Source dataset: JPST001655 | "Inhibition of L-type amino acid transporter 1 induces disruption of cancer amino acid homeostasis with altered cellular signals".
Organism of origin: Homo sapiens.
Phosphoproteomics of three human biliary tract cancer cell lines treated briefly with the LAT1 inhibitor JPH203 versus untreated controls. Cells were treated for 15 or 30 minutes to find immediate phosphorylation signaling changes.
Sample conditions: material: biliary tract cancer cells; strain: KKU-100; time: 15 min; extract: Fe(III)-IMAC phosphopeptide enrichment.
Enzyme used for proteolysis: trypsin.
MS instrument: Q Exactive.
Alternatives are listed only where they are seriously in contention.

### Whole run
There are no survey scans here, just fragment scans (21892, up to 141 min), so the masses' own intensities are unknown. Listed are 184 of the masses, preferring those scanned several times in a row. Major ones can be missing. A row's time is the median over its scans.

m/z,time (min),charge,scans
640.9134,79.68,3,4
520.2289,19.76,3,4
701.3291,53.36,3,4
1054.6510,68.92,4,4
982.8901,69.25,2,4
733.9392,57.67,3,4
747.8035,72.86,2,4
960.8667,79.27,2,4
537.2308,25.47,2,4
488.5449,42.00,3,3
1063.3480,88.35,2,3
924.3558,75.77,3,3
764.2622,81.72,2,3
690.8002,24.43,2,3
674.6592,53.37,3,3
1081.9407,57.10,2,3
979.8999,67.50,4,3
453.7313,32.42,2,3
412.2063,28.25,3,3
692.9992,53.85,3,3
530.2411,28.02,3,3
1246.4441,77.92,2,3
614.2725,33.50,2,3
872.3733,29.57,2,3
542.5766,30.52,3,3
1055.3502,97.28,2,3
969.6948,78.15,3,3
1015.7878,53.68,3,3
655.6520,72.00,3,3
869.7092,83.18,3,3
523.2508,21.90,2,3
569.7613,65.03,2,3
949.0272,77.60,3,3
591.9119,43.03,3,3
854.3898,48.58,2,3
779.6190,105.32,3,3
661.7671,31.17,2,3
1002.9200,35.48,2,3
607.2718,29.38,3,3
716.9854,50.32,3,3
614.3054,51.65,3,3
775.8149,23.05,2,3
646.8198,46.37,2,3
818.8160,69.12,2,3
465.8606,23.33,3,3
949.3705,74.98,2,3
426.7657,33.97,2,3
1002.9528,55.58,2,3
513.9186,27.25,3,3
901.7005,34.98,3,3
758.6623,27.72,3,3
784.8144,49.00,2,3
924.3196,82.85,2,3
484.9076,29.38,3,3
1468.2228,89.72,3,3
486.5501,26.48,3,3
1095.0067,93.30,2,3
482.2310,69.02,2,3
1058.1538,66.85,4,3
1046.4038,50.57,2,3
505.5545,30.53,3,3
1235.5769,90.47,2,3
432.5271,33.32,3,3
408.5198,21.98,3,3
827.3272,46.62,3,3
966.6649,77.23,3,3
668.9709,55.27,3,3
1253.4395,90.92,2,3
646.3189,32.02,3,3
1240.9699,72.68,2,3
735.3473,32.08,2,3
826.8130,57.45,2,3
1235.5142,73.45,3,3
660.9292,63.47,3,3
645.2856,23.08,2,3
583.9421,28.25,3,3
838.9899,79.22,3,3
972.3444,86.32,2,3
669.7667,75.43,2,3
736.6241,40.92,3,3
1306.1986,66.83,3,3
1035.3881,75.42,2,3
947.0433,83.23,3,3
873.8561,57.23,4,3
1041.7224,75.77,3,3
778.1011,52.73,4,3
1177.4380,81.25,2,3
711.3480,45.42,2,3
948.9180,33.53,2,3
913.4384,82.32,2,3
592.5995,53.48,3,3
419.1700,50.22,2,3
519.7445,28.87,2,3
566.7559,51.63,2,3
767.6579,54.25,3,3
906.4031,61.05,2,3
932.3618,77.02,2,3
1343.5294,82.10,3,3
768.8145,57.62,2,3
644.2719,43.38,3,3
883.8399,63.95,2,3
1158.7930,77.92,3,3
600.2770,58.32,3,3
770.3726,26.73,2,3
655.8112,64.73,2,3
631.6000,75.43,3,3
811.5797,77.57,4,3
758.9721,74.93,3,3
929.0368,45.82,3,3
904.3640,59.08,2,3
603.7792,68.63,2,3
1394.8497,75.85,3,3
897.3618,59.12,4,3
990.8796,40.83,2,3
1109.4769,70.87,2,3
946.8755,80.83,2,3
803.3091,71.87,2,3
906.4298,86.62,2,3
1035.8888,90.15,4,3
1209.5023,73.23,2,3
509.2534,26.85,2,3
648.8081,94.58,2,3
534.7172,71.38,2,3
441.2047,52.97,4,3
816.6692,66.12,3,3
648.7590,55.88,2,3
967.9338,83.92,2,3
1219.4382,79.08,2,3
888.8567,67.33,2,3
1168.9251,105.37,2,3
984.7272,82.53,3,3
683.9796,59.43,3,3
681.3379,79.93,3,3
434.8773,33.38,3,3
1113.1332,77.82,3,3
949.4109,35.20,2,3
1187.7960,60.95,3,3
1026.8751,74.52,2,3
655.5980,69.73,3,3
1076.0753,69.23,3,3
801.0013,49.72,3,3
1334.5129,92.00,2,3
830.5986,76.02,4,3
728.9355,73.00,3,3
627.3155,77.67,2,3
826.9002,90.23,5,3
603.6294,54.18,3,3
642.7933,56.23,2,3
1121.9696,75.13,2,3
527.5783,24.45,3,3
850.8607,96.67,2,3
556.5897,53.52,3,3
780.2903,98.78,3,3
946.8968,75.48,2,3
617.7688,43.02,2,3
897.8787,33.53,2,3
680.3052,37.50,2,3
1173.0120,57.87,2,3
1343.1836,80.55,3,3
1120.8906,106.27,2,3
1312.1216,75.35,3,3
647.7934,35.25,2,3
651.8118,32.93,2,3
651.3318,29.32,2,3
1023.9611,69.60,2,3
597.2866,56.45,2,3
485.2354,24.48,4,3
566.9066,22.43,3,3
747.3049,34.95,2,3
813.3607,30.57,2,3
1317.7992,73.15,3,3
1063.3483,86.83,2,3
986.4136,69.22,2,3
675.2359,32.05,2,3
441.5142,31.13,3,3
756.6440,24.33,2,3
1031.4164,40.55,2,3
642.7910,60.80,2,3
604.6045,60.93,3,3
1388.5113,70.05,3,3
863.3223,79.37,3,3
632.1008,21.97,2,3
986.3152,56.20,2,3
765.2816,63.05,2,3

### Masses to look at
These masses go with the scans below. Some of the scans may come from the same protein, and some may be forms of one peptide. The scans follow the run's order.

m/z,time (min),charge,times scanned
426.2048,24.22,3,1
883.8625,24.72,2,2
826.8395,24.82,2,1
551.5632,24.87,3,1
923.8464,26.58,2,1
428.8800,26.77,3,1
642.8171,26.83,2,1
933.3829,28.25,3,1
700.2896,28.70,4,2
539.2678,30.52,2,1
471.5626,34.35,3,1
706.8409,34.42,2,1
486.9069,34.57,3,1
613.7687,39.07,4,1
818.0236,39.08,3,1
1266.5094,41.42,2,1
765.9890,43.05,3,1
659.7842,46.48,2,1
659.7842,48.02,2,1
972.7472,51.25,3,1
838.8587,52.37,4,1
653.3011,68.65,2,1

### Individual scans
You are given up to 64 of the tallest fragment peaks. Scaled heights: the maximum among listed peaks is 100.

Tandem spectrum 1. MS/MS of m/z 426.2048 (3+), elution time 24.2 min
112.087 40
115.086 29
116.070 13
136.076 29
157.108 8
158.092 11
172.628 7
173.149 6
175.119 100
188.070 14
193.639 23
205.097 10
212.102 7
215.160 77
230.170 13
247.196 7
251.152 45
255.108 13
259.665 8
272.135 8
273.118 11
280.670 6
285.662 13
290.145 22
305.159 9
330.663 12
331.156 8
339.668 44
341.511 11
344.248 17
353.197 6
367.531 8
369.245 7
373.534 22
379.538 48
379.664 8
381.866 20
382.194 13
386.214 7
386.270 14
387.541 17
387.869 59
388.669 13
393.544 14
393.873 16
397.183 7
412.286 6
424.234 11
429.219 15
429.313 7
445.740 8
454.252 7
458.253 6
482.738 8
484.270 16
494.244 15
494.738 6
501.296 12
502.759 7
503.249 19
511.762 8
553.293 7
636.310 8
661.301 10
Peptide matches:
1. [+229.1629]-RDS[+79.9663]YRDR [almost certain]
Protein: RNA-binding protein 26 (RBM26, Q5T8P6)
Annotation: 112.087: immonium R-17; 136.076: immonium Y; 157.108: y1-18; 158.092: y1-17; 175.119: y1; 193.639: b1^2; 230.170: tag ion; 251.152: b2^2; 272.135: y2-18; 273.118: y2-17; 285.662: b3-98^2; 290.145: y2; 305.159: y4^2; 339.668: y5-98^2; 386.270: b1; 393.544: p-98^3; 397.183: y6-98^2; 429.219: y3-17; 484.270: b2-17; 501.296: b2; 502.759: b6-98^2

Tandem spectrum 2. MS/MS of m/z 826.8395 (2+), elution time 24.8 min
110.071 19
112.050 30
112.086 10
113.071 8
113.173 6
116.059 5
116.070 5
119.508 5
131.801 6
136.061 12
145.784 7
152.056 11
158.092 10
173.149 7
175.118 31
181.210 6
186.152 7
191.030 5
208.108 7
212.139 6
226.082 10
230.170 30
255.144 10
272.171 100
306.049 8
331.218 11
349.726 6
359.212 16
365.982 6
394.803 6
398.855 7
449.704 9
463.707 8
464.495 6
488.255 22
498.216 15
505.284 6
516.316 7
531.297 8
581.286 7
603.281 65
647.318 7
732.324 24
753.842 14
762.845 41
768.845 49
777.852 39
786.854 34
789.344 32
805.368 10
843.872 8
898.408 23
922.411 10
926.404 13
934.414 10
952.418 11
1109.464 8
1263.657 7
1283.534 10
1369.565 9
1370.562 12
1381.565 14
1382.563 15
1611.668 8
Peptide matches:
1. [+229.1629]-EEDEGHSNSS[+79.9663]PR [more likely than not]
2. [+229.1629]-EEDEGHS[+79.9663]NSSPR [less likely]
Protein: Heterogeneous nuclear ribonucleoprotein D0 (HNRNPD, Q14103)
Annotation (first sequence): 110.071: immonium H; 112.086: immonium R-17; 158.092: y1-17; 175.118: y1; 230.170: tag ion; 255.144: y2-17; 272.171: y2; 331.218: a1; 359.212: b1; 463.707: b6^2; 488.255: b2; 498.216: b7-18^2; 603.281: b3; 732.324: b4; 777.852: p-98^2; 789.344: b5; 898.408: a6; 926.404: b6; 952.418: y9-98; 1109.464: b8-18; 1283.534: b10-98

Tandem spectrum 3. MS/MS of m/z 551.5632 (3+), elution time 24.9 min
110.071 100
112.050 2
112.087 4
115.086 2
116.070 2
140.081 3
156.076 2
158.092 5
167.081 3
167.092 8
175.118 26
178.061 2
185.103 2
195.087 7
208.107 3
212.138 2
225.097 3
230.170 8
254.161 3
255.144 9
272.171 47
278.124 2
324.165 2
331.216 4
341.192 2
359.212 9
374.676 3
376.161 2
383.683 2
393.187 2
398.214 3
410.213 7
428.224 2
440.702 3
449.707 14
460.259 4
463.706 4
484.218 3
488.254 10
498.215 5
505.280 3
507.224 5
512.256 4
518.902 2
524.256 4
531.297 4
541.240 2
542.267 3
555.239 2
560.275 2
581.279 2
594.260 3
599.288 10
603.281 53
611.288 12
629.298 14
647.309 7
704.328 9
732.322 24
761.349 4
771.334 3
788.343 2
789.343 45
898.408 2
Peptide matches:
1. [+229.1629]-EEDEGHSNSS[+79.9663]PR [highly likely]
2. [+229.1629]-EEDEGHS[+79.9663]NSSPR [less likely]
Protein: Heterogeneous nuclear ribonucleoprotein D0 (HNRNPD, Q14103)
Annotation (first sequence): 110.071: immonium H; 112.087: immonium R-17; 158.092: y1-17; 167.092: GH-28 internal; 175.118: y1; 195.087: GH internal; 225.097: HS internal; 230.170: tag ion; 254.161: y2-18; 255.144: y2-17; 272.171: y2; 331.216: a1; 341.192: y3-98; 359.212: b1; 383.683: y7-98^2; 428.224: y4-98; 460.259: a2; 463.706: b6^2; 488.254: b2; 498.215: b7-18^2; 507.224: b7^2; 518.902: p-98^3; 542.267: y5-98; 555.239: b8-18^2; 603.281: b3; 629.298: y6-98; 704.328: a4; 732.322: b4; 761.349: a5; 771.334: b5-18; 789.343: b5

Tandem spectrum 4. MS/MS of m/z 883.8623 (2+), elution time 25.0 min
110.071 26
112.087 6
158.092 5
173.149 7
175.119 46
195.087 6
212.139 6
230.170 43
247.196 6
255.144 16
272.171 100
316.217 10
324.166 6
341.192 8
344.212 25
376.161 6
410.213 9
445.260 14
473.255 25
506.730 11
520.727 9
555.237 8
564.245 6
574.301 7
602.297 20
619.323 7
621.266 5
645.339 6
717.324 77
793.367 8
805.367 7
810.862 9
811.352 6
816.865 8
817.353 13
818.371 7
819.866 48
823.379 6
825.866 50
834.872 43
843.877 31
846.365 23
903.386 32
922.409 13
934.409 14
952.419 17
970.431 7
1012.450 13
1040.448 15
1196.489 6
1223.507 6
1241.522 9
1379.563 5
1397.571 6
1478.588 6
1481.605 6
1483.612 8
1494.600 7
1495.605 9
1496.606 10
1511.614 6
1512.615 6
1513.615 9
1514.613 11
Compared with scan 3, this peptide measures about 114.04 Da heavier. The peaks in common include that scan's y1 and y2. Moved by the same mass: that scan's b1 to 473.255 (b2 here), b2 to 602.297 (b3 here), b3 to 717.324 (b4 here), b4 to 846.365 (b5 here), b5 to 903.386 (b6 here).
Peptide matches:
1. [+229.1629]-NEEDEGHSNSS[+79.9663]PR [almost certain]
Protein: Heterogeneous nuclear ribonucleoprotein D0 (HNRNPD, Q14103)
Annotation: 110.071: immonium H; 112.087: immonium R-17; 158.092: y1-17; 175.119: y1; 195.087: GH internal; 230.170: tag ion; 255.144: y2-17; 272.171: y2; 316.217: a1; 341.192: y3-98; 344.212: b1; 445.260: a2; 473.255: b2; 520.727: b7^2; 555.237: b8-18^2; 564.245: b8^2; 574.301: a3; 602.297: b3; 621.266: b9^2; 717.324: b4; 818.371: a5; 823.379: y8-98; 834.872: p-98^2; 846.365: b5; 903.386: b6; 952.419: y9-98; 1012.450: a7; 1040.448: b7; 1196.489: y11-98; 1223.507: b9-18; 1241.522: b9; 1397.571: b11-98

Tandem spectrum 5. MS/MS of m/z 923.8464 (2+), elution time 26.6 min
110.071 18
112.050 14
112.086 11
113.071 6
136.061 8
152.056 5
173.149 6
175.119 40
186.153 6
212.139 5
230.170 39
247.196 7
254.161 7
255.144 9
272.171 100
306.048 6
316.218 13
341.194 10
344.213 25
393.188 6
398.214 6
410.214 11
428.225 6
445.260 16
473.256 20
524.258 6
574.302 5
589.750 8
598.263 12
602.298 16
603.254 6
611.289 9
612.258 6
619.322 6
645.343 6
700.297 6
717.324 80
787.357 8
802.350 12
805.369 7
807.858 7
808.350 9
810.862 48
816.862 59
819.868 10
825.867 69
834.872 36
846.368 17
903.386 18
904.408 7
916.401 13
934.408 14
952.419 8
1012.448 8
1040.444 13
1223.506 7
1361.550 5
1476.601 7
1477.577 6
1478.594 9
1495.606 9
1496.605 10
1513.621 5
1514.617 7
Relative to scan 4, the neutral mass is about 79.97 Da heavier. Shared peaks include that scan's b2, b3, b4, b5, b6, b7, y1 and y2.
Peptide matches:
1. [+229.1629]-NEEDEGHS[+79.9663]NSS[+79.9663]PR [highly likely]
Protein: Heterogeneous nuclear ribonucleoprotein D0 (HNRNPD, Q14103)
Annotation: 110.071: immonium H; 112.086: immonium R-17; 175.119: y1; 230.170: tag ion; 254.161: y2-18; 255.144: y2-17; 272.171: y2; 316.218: a1; 341.194: y3-98; 344.213: b1; 428.225: y4-98; 445.260: a2; 473.256: b2; 574.302: a3; 602.298: b3; 612.258: b9-98^2; 700.297: b4-17; 717.324: b4; 846.368: b5; 903.386: b6; 1012.448: a7; 1040.444: b7; 1223.506: b9-98

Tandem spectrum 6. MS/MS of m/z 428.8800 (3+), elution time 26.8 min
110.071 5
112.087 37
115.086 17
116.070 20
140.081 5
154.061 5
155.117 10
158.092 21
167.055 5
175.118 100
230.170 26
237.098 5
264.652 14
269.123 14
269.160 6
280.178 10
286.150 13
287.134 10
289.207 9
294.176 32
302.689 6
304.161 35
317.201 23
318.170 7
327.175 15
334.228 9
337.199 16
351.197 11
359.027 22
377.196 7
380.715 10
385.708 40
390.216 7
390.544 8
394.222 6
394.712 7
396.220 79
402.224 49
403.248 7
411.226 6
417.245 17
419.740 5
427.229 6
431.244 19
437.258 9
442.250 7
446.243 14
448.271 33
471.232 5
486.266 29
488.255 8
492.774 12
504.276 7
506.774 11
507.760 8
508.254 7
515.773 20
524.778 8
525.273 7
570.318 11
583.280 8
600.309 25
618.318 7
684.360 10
Peptide matches:
1. [+229.1629]-SNRNS[+79.9663]IER [almost certain]
Protein: Arginine/serine-rich protein PNISR (PNISR, Q8TF01)
Annotation: 112.087: immonium R-17; 158.092: y1-17; 175.118: y1; 230.170: tag ion; 286.150: y2-18; 287.134: y2-17; 289.207: a1; 294.176: b3^2; 304.161: y2; 317.201: b1; 351.197: b4^2; 385.708: b5-98^2; 396.220: p-98^3; 403.248: a2; 417.245: y3; 431.244: b2; 442.250: b6-98^2; 486.266: y4-98; 506.774: b7-98^2; 570.318: b3-17; 600.309: y5-98; 684.360: b4-17

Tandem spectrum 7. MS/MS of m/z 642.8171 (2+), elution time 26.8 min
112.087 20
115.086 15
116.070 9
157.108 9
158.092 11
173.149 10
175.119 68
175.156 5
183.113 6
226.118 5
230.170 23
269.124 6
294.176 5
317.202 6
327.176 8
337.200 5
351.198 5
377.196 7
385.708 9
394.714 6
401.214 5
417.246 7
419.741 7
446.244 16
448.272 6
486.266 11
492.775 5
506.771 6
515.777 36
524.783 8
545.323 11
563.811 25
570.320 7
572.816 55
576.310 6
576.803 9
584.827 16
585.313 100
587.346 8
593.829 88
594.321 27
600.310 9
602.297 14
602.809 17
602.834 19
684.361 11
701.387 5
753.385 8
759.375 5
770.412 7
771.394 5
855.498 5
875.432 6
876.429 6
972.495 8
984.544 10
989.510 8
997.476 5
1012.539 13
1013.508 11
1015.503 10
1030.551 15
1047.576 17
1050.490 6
The same neutral mass as scan 6, in a different charge state and at about the same time. Shared peaks include scan 6's b1, b4^2, y1 and y3.
Peptide matches:
1. [+229.1629]-SNRNS[+79.9663]IER [almost certain]
Protein: Arginine/serine-rich protein PNISR (PNISR, Q8TF01)
Annotation: 112.087: immonium R-17; 157.108: y1-18; 158.092: y1-17; 175.119: y1; 230.170: tag ion; 317.202: b1; 351.198: b4^2; 385.708: b5-98^2; 417.246: y3; 486.266: y4-98; 506.771: b7-98^2; 570.320: b3-17; 587.346: b3; 593.829: p-98^2; 600.310: y5-98; 684.361: b4-17; 701.387: b4; 770.412: b5-98; 1012.539: b7-98

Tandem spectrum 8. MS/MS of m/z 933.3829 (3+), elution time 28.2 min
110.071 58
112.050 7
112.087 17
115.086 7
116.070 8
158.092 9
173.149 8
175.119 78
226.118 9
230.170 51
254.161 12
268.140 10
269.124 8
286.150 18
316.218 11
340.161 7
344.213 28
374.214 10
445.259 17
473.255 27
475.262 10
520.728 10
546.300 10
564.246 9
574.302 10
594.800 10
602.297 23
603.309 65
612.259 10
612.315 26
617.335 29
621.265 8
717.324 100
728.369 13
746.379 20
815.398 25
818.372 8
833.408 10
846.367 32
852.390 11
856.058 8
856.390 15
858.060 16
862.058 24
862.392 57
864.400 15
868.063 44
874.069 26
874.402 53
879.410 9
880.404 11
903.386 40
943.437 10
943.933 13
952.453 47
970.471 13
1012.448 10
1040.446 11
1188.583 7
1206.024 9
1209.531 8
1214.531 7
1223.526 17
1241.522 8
Against scan 5, the neutral mass is about 951.45 Da heavier. Shared peaks include that scan's b1, b2, b3, b4, b5, b6, b7 and y1.
Peptide matches:
1. [+229.1629]-NEEDEGHSNS[+79.9663]S[+79.9663]PRHSEAATAQR [more likely than not]
2. [+229.1629]-NEEDEGHSNSS[+79.9663]PRHS[+79.9663]EAATAQR [less likely]
Protein: Heterogeneous nuclear ribonucleoprotein D0 (HNRNPD, Q14103)
Annotation (first sequence): 110.071: immonium H; 112.087: immonium R-17; 158.092: y1-17; 175.119: y1; 230.170: tag ion; 254.161: PR internal; 286.150: y2-17; 316.218: a1; 344.213: b1; 374.214: y3; 445.259: a2; 473.255: b2; 475.262: y4; 520.728: b7^2; 546.300: y5; 564.246: b8^2; 574.302: a3; 602.297: b3; 603.309: y11-18^2; 612.259: b9-18^2; 612.315: y11^2; 617.335: y6; 621.265: b9^2; 717.324: b4; 728.369: y7-18; 746.379: y7; 815.398: y8-18; 818.372: a5; 833.408: y8; 846.367: b5; 903.386: b6; 952.453: y9-18; 970.471: y9; 1012.448: a7; 1040.446: b7; 1241.522: b9

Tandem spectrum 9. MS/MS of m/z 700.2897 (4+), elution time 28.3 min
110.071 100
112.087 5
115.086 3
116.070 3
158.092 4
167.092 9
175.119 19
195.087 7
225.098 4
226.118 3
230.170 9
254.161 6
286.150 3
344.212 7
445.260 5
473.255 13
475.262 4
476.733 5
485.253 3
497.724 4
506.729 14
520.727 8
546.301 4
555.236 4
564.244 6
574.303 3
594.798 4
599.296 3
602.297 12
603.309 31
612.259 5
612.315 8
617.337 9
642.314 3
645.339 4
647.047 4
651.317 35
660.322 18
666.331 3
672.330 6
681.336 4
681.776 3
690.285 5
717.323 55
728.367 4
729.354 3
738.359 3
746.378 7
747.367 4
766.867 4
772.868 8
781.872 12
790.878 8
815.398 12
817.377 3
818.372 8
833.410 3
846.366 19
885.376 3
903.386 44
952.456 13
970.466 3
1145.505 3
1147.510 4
Relative to scan 5, the neutral mass is about 951.45 Da heavier. Shared peaks include scan 5's b1, b2, b3, b4, b5, b6 and y1.
Peptide matches:
1. [+229.1629]-NEEDEGHS[+79.9663]NSS[+79.9663]PRHSEAATAQR [more likely than not]
2. [+229.1629]-NEEDEGHS[+79.9663]NSSPRHS[+79.9663]EAATAQR [less likely]
3. [+229.1629]-NEEDEGHS[+79.9663]NS[+79.9663]SPRHSEAATAQR [less likely]
4. [+229.1629]-NEEDEGHSNSS[+79.9663]PRHS[+79.9663]EAATAQR [less likely]
Protein: Heterogeneous nuclear ribonucleoprotein D0 (HNRNPD, Q14103)
Annotation (first sequence): 110.071: immonium H; 112.087: immonium R-17; 158.092: y1-17; 167.092: GH-28 internal; 175.119: y1; 195.087: GH internal; 225.098: HS internal; 230.170: tag ion; 254.161: PR internal; 286.150: y2-17; 344.212: b1; 445.260: a2; 473.255: b2; 475.262: y4; 476.733: y9-18^2; 520.727: b7^2; 546.301: y5; 555.236: b8-98^2; 574.303: a3; 602.297: b3; 603.309: y11-18^2; 612.259: b9-98^2; 612.315: y11^2; 617.337: y6; 717.323: b4; 728.367: y7-18; 729.354: y7-17; 746.378: y7; 747.367: y14-98^2; 815.398: y8-18; 818.372: a5; 833.410: y8; 846.366: b5; 885.376: b6-18; 903.386: b6; 952.456: y9-18; 970.466: y9

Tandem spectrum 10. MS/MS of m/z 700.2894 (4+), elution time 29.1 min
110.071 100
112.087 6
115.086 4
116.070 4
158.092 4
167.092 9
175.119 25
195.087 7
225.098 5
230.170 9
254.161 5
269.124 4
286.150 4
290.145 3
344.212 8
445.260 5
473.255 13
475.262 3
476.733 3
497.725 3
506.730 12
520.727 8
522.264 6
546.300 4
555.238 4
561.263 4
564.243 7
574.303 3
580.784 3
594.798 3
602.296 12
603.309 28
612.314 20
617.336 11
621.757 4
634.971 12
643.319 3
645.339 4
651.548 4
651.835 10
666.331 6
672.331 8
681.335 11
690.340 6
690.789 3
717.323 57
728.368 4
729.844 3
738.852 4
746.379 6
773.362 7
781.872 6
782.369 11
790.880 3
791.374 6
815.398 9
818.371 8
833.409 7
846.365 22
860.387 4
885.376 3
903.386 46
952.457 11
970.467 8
Compared with scan 5, the neutral mass is about 951.45 Da heavier. Shared peaks include scan 5's b1, b2, b3, b4, b5, b6 and y1.
Peptide matches:
1. [+229.1629]-NEEDEGHS[+79.9663]NSS[+79.9663]PRHSEAATAQR [more likely than not]
2. [+229.1629]-NEEDEGHSNS[+79.9663]S[+79.9663]PRHSEAATAQR [less likely]
3. [+229.1629]-NEEDEGHSNSS[+79.9663]PRHS[+79.9663]EAATAQR [less likely]
4. [+229.1629]-NEEDEGHS[+79.9663]NSSPRHS[+79.9663]EAATAQR [less likely]
Protein: Heterogeneous nuclear ribonucleoprotein D0 (HNRNPD, Q14103)
Annotation (first sequence): 110.071: immonium H; 112.087: immonium R-17; 158.092: y1-17; 167.092: GH-28 internal; 175.119: y1; 195.087: GH internal; 225.098: HS internal; 230.170: tag ion; 254.161: PR internal; 286.150: y2-17; 344.212: b1; 445.260: a2; 473.255: b2; 475.262: y4; 476.733: y9-18^2; 520.727: b7^2; 546.300: y5; 555.238: b8-98^2; 574.303: a3; 602.296: b3; 603.309: y11-18^2; 612.314: y11^2; 617.336: y6; 690.340: y13-98^2; 717.323: b4; 728.368: y7-18; 746.379: y7; 815.398: y8-18; 818.371: a5; 833.409: y8; 846.365: b5; 885.376: b6-18; 903.386: b6; 952.457: y9-18; 970.467: y9

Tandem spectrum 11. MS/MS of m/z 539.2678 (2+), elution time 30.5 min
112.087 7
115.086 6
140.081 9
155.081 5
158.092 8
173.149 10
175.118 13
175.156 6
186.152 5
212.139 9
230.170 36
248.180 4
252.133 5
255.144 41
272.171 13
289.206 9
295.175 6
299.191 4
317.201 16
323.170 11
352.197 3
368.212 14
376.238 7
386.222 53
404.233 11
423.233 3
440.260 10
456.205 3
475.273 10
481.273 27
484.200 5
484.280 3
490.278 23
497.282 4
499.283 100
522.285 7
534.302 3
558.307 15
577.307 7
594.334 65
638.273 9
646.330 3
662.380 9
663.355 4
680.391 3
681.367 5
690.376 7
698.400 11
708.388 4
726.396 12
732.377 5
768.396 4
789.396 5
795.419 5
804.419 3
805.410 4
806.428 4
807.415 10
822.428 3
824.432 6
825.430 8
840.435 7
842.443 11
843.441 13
Peptide matches:
1. [+229.1629]-SS[+79.9663]PGPAPR [highly likely]
Protein: Transmembrane protein 245 (TMEM245, Q9H330)
Annotation: 112.087: immonium R-17; 158.092: y1-17; 175.118: y1; 230.170: tag ion; 252.133: PGP internal; 255.144: y2-17; 272.171: y2; 289.206: a1; 317.201: b1; 323.170: PGPA internal; 386.222: b2-98; 423.233: y4-17; 440.260: y4; 456.205: a2; 484.200: b2; 490.278: p-98^2; 497.282: y5; 577.307: y6-17; 594.334: y6; 638.273: b4; 663.355: y7-98; 708.388: b6-98

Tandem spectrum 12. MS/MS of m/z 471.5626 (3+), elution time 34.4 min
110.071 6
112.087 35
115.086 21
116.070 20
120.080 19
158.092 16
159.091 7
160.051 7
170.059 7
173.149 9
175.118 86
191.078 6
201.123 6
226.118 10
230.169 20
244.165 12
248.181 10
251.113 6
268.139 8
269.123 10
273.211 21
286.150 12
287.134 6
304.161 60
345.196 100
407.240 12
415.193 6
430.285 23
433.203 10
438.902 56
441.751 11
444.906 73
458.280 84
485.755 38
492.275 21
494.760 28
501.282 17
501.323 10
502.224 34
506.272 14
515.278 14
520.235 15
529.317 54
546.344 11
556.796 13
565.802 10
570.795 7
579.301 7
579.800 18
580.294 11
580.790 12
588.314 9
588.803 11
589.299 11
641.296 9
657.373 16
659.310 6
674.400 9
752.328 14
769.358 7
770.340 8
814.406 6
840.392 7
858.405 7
Peptide matches:
1. [+229.1629]-DLAQRS[+79.9663]EER [almost certain]
Protein: TRIO and F-actin-binding protein (TRIOBP, Q9H2D6)
Annotation: 112.087: immonium R-17; 158.092: y1-17; 175.118: y1; 230.169: tag ion; 286.150: y2-18; 287.134: y2-17; 304.161: y2; 345.196: b1; 407.240: b5^2; 415.193: y3-18; 430.285: a2; 433.203: y3; 438.902: p-98^3; 441.751: b6-98^2; 458.280: b2; 485.755: y8-98^2; 501.323: a3; 502.224: y4-98; 506.272: b7-98^2; 529.317: b3; 570.795: b8-98^2; 657.373: b4

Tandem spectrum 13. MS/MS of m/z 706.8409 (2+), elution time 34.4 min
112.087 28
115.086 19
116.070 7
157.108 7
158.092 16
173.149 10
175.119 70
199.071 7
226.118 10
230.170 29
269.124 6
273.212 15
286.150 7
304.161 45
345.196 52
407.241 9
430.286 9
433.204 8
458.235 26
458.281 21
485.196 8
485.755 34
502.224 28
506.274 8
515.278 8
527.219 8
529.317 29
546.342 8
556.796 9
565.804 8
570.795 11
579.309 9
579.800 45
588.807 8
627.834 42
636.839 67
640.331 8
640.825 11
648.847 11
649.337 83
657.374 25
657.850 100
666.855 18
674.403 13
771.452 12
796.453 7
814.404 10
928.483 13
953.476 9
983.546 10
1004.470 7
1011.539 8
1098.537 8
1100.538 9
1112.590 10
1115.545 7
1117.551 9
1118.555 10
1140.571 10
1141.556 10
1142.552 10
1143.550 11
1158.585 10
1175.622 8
Same neutral mass as scan 12, at another charge and at about the same time. Recurring here: scan 12's b1, b2, b3, b4, b5^2, y1, y2 and y3.
Peptide matches:
1. [+229.1629]-DLAQRS[+79.9663]EER [almost certain]
Protein: TRIO and F-actin-binding protein (TRIOBP, Q9H2D6)
Annotation: 112.087: immonium R-17; 157.108: y1-18; 158.092: y1-17; 175.119: y1; 230.170: tag ion; 286.150: y2-18; 304.161: y2; 345.196: b1; 407.241: b5^2; 430.286: a2; 433.204: y3; 458.281: b2; 485.755: y8-98^2; 502.224: y4-98; 506.274: b7-98^2; 529.317: b3; 570.795: b8-98^2; 657.374: b4; 657.850: p-98^2; 796.453: b5-17; 1011.539: b7-98; 1140.571: b8-98

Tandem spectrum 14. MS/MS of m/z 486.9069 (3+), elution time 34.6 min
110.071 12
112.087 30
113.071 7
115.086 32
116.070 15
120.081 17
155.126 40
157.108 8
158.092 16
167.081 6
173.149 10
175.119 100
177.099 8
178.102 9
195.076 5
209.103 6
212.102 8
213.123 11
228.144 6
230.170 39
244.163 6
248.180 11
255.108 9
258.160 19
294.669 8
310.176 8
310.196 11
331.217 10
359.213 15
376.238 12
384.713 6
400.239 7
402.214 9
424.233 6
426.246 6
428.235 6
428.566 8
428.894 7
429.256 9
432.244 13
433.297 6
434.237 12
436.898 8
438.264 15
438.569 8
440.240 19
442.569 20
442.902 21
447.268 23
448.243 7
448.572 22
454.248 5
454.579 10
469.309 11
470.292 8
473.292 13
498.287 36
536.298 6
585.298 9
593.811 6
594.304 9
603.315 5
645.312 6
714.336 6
Peptide matches:
1. [+229.1629]-ERPSS[+79.9663]FRDR [about even]
2. [+229.1629]-ERPS[+79.9663]SFRDR [about even]
Protein: Arginine/serine-rich protein PNISR (PNISR, Q8TF01)
Annotation (first sequence): 112.087: immonium R-17; 120.081: immonium F; 157.108: y1-18; 158.092: y1-17; 175.119: y1; 230.170: tag ion; 258.160: b2^2; 331.217: a1; 359.213: b1; 384.713: b5-98^2; 428.235: y3-18; 454.248: p-98^3; 498.287: b2-17; 536.298: b7-98^2; 585.298: b7^2; 593.811: b8-98^2

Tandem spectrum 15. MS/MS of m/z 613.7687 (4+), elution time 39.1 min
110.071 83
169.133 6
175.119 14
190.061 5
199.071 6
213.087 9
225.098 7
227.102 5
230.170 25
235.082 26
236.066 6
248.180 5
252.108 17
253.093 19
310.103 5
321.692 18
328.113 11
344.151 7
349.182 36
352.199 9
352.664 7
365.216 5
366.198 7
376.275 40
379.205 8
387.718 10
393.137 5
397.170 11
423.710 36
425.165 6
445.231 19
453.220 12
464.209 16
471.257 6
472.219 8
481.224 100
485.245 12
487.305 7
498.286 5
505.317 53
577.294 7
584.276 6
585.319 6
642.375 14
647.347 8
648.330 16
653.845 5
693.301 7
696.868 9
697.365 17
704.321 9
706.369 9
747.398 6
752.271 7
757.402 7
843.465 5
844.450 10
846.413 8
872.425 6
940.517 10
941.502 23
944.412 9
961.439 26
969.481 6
Peptide matches:
1. [+229.1629]-RESEDDPES[+79.9663]EPDDHEK[+229.1629] [almost certain]
Protein: Intron Large complex component GCFC2 (GCFC2, P16383)
Annotation: 110.071: immonium H; 213.087: DP internal; 225.098: DH-28 internal; 227.102: PE internal; 230.170: tag ion; 253.093: DH internal; 321.692: y3^2; 328.113: DDP internal; 366.198: b4^2; 376.275: y1; 379.205: y4^2; 423.710: b5^2; 472.219: b6-18^2; 481.224: b6^2; 485.245: y6^2; 487.305: y2-18; 498.286: b2-17; 505.317: y2; 584.276: y8-98^2; 585.319: b3-17; 642.375: y3; 693.301: b10-98^2; 757.402: y4; 846.413: b5; 872.425: y5; 944.412: b6-17; 961.439: b6; 969.481: y6

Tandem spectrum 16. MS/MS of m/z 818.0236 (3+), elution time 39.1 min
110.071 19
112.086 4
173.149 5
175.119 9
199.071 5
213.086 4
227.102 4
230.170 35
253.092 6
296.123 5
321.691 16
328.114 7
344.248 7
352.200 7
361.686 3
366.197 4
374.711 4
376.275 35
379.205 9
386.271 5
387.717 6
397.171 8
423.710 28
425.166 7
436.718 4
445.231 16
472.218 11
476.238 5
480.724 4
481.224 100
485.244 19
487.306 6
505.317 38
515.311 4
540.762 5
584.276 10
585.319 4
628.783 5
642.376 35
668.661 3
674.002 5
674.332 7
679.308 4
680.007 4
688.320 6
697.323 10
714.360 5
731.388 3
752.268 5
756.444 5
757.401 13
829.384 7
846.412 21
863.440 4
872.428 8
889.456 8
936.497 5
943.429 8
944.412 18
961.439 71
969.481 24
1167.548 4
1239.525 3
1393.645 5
The same neutral mass as scan 15, in a different charge state and at about the same time. Recurring here: scan 15's y2, y3, y3^2, y4, y4^2, y5, y6 and y6^2.
Peptide matches:
1. [+229.1629]-RESEDDPES[+79.9663]EPDDHEK[+229.1629] [almost certain]
Protein: Intron Large complex component GCFC2 (GCFC2, P16383)
Annotation: 110.071: immonium H; 112.086: immonium R-17; 213.086: DP internal; 227.102: PE internal; 230.170: tag ion; 253.092: DH internal; 321.691: y3^2; 328.114: DDP internal; 366.197: b4^2; 376.275: y1; 379.205: y4^2; 386.271: b1; 423.710: b5^2; 436.718: y5^2; 472.218: b6-18^2; 476.238: y6-18^2; 481.224: b6^2; 485.244: y6^2; 487.306: y2-18; 505.317: y2; 515.311: b2; 540.762: y7-18^2; 584.276: y8-98^2; 585.319: b3-17; 628.783: b9-98^2; 642.376: y3; 697.323: y10-98^2; 714.360: b4-17; 731.388: b4; 757.401: y4; 829.384: b5-17; 846.412: b5; 872.428: y5; 943.429: b6-18; 944.412: b6-17; 961.439: b6; 969.481: y6; 1167.548: y8-98; 1393.645: y10-98

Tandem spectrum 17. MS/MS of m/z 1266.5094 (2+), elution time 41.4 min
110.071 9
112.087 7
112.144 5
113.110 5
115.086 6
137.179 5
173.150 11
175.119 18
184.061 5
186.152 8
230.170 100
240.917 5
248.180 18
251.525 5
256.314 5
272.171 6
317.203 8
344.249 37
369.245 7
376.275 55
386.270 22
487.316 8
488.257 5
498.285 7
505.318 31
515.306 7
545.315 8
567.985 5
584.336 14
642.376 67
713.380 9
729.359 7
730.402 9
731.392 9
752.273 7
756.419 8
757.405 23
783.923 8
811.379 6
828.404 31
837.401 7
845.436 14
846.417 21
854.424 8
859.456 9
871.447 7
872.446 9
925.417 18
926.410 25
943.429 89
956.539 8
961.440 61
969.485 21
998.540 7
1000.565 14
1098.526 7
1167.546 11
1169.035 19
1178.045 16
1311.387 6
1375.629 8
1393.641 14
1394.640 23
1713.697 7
Relative to scan 16, this peptide measures about 79.96 Da heavier. Shared peaks include scan 16's b1, y1, y2, y3, y4 and y6.
Peptide matches:
1. [+229.1629]-RES[+79.9663]EDDPES[+79.9663]EPDDHEK[+229.1629] [almost certain]
Protein: Intron Large complex component GCFC2 (GCFC2, P16383)
Annotation: 110.071: immonium H; 112.087: immonium R-17; 230.170: tag ion; 376.275: y1; 386.270: b1; 487.316: a2; 498.285: b2-17; 505.318: y2; 584.336: b3-98; 642.376: y3; 713.380: b4-98; 757.405: y4; 828.404: b5-98; 854.424: y5-18; 943.429: b6-98; 969.485: y6; 1098.526: y7; 1167.546: y8-98; 1393.641: y10-98; 1394.640: y10-98 isotope

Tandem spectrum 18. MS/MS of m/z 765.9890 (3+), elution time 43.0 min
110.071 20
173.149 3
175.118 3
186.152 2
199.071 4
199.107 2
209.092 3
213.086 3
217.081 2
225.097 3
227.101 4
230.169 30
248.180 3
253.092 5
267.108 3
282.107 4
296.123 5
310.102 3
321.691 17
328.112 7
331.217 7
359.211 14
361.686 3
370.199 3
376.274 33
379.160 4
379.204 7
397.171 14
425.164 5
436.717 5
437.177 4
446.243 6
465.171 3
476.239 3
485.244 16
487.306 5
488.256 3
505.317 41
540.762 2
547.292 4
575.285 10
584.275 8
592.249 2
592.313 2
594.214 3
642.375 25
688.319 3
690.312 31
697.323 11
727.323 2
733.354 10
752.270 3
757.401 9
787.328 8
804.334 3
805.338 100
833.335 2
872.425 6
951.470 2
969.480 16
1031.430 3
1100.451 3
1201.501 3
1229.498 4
Against scan 15, this peptide measures about 156.10 Da lighter. The peaks in common include scan 15's y2, y3, y3^2, y4, y4^2, y5, y6 and y6^2. Shifted by that mass: scan 15's b5 to 690.312 (b4 here), b6 to 805.338 (b5 here).
Peptide matches:
1. [+229.1629]-ESEDDPES[+79.9663]EPDDHEK[+229.1629] [almost certain]
Protein: Intron Large complex component GCFC2 (GCFC2, P16383)
Annotation: 110.071: immonium H; 199.071: SE-18 internal; 199.107: PE-28 internal; 209.092: PE-18 internal; 213.086: DP internal; 217.081: SE internal; 225.097: DH-28 internal; 227.101: PE internal; 230.169: tag ion; 253.092: DH internal; 267.108: HE internal; 321.691: y3^2; 328.112: DDP internal; 331.217: a1; 359.211: b1; 370.199: y4-18^2; 376.274: y1; 379.204: y4^2; 436.717: y5^2; 446.243: b2; 465.171: PDDH internal; 476.239: y6-18^2; 485.244: y6^2; 487.306: y2-18; 505.317: y2; 540.762: y7-18^2; 547.292: a3; 575.285: b3; 584.275: y8-98^2; 594.214: PDDHE internal; 642.375: y3; 690.312: b4; 697.323: y10-98^2; 757.401: y4; 787.328: b5-18; 805.338: b5; 872.425: y5; 951.470: y6-18; 969.480: y6; 1031.430: b7; 1100.451: b8-98; 1229.498: b9-98

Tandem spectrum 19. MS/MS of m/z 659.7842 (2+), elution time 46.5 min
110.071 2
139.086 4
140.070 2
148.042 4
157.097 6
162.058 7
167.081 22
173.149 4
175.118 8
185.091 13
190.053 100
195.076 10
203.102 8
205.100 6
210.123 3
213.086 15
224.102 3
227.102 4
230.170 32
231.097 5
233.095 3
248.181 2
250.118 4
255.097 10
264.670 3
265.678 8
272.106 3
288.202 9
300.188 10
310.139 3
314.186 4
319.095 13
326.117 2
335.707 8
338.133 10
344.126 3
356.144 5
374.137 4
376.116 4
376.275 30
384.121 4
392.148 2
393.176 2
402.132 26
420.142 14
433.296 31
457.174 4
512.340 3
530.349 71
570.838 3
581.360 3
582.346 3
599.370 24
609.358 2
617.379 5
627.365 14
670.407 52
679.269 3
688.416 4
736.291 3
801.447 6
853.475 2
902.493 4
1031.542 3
Peptide matches:
1. [+42.0106]-M[+15.9949]ETMAS[+79.9663]PGK[+229.1629] [almost certain]
Protein: Importin subunit alpha-7 (KPNA6, O60684)
Annotation: 162.058: a1; 190.053: b1; 203.102: ET-28 internal; 205.100: TM-28 internal; 213.086: ET-18 internal; 230.170: tag ion; 231.097: ET internal; 233.095: TM internal; 255.097: b2-64; 300.188: y4-98^2; 319.095: b2; 335.707: y5-98^2; 356.144: b3-64; 376.275: y1; 392.148: a3; 402.132: b3-18; 420.142: b3; 433.296: y2; 512.340: y3-18; 530.349: y3; 599.370: y4-98; 670.407: y5-98; 801.447: y6-98; 902.493: y7-98; 1031.542: y8-98

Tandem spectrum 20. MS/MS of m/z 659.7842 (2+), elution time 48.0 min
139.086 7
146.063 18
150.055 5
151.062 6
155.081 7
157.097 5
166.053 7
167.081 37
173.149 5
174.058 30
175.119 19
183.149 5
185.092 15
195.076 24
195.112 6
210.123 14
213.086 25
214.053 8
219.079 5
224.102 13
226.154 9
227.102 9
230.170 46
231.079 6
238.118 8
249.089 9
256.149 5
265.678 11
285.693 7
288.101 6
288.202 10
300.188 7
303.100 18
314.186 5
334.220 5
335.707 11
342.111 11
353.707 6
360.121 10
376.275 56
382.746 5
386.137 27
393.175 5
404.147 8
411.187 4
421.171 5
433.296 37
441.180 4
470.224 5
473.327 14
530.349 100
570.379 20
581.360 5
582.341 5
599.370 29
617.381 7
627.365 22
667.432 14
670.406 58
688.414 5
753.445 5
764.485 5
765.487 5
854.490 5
Same precursor as scan 19, but 2 min later. A modification may sit on another residue here, which would move the fragments between the two sites. Recurring here: that scan's y1, y2 and y3.
Peptide matches:
1. [+42.0106]-METM[+15.9949]AS[+79.9663]PGK[+229.1629] [almost certain]
Protein: Importin subunit alpha-7 (KPNA6, O60684)
Annotation: 146.063: a1; 155.081: PG internal; 174.058: b1; 219.079: M[+15.9949]A internal; 230.170: tag ion; 231.079: TM[+15.9949]-18 internal; 249.089: TM[+15.9949] internal; 300.188: y4-98^2; 303.100: b2; 335.707: y5-98^2; 376.275: y1; 386.137: b3-18; 404.147: b3; 433.296: y2; 530.349: y3; 599.370: y4-98; 670.406: y5-98

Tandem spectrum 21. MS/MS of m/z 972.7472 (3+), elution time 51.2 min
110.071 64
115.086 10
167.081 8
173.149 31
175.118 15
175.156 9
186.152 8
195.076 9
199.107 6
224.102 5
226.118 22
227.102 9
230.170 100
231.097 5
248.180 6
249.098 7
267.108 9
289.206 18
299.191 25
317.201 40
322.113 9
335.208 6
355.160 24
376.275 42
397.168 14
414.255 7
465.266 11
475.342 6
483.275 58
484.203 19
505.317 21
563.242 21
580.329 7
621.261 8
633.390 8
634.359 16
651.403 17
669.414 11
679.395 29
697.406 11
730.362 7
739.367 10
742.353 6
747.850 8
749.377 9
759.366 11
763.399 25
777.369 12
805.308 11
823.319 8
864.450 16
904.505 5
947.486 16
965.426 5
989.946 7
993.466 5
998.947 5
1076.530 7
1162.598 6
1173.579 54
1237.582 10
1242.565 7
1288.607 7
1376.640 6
Peptide matches:
1. [+229.1629]-SPS[+79.9663]PVPQEEHS[+79.9663]DPEM[+15.9949]TEEEK[+229.1629] [about even]
2. [+229.1629]-S[+79.9663]PSPVPQEEHS[+79.9663]DPEM[+15.9949]TEEEK[+229.1629] [about even]
Protein: Arginine/serine-rich protein PNISR (PNISR, Q8TF01)
Annotation (first sequence): 110.071: immonium H; 199.107: PE-28 internal; 226.118: PQ internal; 227.102: PE internal; 230.170: tag ion; 231.097: TE internal; 249.098: EH-18 internal; 267.108: EH internal; 289.206: a1; 317.201: b1; 355.160: PQE internal; 376.275: y1; 414.255: b2; 483.275: b3-98; 484.203: PQEE internal; 505.317: y2; 563.242: b3-18; 580.329: b4-98; 621.261: PQEEH internal; 634.359: y3; 679.395: b5-98; 749.377: a5; 759.366: b5-18; 763.399: y4; 777.369: b5; 864.450: y5; 904.505: b7-98; 947.486: y6-64; 993.466: y6-18; 1076.530: y7-64; 1162.598: b9-98; 1173.579: y8-64; 1237.582: y8; 1242.565: b9-18; 1288.607: y9-64

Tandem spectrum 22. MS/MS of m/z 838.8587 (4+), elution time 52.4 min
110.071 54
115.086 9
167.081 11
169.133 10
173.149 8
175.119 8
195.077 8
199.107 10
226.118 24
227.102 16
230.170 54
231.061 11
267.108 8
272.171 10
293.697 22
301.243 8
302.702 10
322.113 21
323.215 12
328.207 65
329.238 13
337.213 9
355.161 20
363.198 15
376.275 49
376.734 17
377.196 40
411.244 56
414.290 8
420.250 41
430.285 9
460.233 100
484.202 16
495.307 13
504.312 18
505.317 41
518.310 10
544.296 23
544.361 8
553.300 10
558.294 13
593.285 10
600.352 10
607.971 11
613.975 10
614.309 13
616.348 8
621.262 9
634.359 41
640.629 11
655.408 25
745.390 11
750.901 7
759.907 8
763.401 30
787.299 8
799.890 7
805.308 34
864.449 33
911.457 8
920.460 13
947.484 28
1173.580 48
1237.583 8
Peptide matches:
1. [+229.1629]-VTRS[+79.9663]PS[+79.9663]PVPQEEHS[+79.9663]DPEM[+15.9949]TEEEK[+229.1629] [almost certain]
Protein: Arginine/serine-rich protein PNISR (PNISR, Q8TF01)
Annotation: 110.071: immonium H; 199.107: PE-28 internal; 226.118: PQ internal; 227.102: PE internal; 230.170: tag ion; 267.108: EH internal; 293.697: b3^2; 301.243: a1; 328.207: b4-98^2; 329.238: b1; 355.161: PQE internal; 376.275: y1; 376.734: b5-98^2; 377.196: b4^2; 430.285: b2; 460.233: b6-98^2; 484.202: PQEE internal; 505.317: y2; 558.294: b8-98^2; 616.348: y3-18; 621.262: PQEEH internal; 634.359: y3; 655.408: b4-98; 745.390: y4-18; 763.401: y4; 799.890: b12-98^2; 864.449: y5; 947.484: y6-64; 1173.580: y8-64; 1237.583: y8

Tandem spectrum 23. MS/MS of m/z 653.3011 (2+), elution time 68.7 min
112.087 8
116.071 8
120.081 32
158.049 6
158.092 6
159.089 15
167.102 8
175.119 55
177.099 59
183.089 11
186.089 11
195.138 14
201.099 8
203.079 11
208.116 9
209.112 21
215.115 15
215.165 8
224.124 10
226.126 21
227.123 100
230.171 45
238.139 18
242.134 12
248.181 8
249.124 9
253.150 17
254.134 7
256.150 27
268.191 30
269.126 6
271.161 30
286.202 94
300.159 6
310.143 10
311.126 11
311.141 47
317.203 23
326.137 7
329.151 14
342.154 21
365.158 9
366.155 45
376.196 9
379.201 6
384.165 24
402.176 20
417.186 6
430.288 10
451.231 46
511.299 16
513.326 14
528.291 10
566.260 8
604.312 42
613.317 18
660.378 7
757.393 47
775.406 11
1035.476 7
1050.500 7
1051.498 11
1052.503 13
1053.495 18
Peptide matches:
1. [+229.1629]-SLT[+79.9663]EDFER [almost certain]
Protein: Serine-rich coiled-coil domain-containing protein 1 (CCSER1, Q9C0I3)
Annotation: 112.087: immonium R-17; 120.081: immonium F; 158.092: y1-17; 175.119: y1; 230.171: tag ion; 317.203: b1; 430.288: b2; 451.231: y3; 513.326: b3-98; 566.260: y4; 604.312: p-98^2; 757.393: b5-98

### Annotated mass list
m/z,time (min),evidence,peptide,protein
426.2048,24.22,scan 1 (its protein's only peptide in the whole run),[+229.1629]-RDS[+79.9663]YRDR,RBM26 (rests on one peptide)
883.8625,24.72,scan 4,[+229.1629]-NEEDEGHSNSS[+79.9663]PR,HNRNPD
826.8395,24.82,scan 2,[+229.1629]-EEDEGHSNSS[+79.9663]PR (site uncertain),HNRNPD
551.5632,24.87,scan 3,[+229.1629]-EEDEGHSNSS[+79.9663]PR (site uncertain),HNRNPD
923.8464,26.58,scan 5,[+229.1629]-NEEDEGHS[+79.9663]NSS[+79.9663]PR,HNRNPD
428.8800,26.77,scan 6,[+229.1629]-SNRNS[+79.9663]IER,PNISR
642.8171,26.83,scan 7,[+229.1629]-SNRNS[+79.9663]IER,PNISR
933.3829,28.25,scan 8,[+229.1629]-NEEDEGHSNS[+79.9663]S[+79.9663]PRHSEAATAQR (site uncertain),HNRNPD
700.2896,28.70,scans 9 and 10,[+229.1629]-NEEDEGHS[+79.9663]NSS[+79.9663]PRHSEAATAQR (site uncertain),HNRNPD
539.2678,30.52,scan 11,[+229.1629]-SS[+79.9663]PGPAPR,TMEM245
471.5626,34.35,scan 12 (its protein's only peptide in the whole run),[+229.1629]-DLAQRS[+79.9663]EER,TRIOBP (rests on one peptide)
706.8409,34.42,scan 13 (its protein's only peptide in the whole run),[+229.1629]-DLAQRS[+79.9663]EER,TRIOBP (rests on one peptide)
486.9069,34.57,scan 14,[+229.1629]-ERPSS[+79.9663]FRDR (site uncertain),PNISR
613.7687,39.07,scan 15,[+229.1629]-RESEDDPES[+79.9663]EPDDHEK[+229.1629],GCFC2
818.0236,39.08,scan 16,[+229.1629]-RESEDDPES[+79.9663]EPDDHEK[+229.1629],GCFC2
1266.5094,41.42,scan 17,[+229.1629]-RES[+79.9663]EDDPES[+79.9663]EPDDHEK[+229.1629],GCFC2
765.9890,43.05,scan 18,[+229.1629]-ESEDDPES[+79.9663]EPDDHEK[+229.1629],GCFC2
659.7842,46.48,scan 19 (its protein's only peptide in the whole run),[+42.0106]-M[+15.9949]ETMAS[+79.9663]PGK[+229.1629],KPNA6 (rests on one peptide)
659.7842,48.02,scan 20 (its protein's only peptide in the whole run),[+42.0106]-METM[+15.9949]AS[+79.9663]PGK[+229.1629],KPNA6 (rests on one peptide)
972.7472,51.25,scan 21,[+229.1629]-SPS[+79.9663]PVPQEEHS[+79.9663]DPEM[+15.9949]TEEEK[+229.1629] (site uncertain),PNISR
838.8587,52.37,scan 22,[+229.1629]-VTRS[+79.9663]PS[+79.9663]PVPQEEHS[+79.9663]DPEM[+15.9949]TEEEK[+229.1629],PNISR
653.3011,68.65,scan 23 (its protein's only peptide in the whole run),[+229.1629]-SLT[+79.9663]EDFER,CCSER1 (rests on one peptide)

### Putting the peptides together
- Scans 2, 3, 4, 5, 8, 9 and 10: 3 peptides of Heterogeneous nuclear ribonucleoprotein D0 (HNRNPD, Q14103). These scans cover residues 73-94 of its 355 residues.
- Scans 6, 7, 14, 21 and 22: 4 peptides of Arginine/serine-rich protein PNISR (PNISR, Q8TF01). These scans cover residues 200-208, 308-330 and 597-604 of its 805 residues.
- Scans 15, 16, 17 and 18: 2 peptides of Intron Large complex component GCFC2 (GCFC2, P16383). These scans cover residues 172-187 of its 781 residues.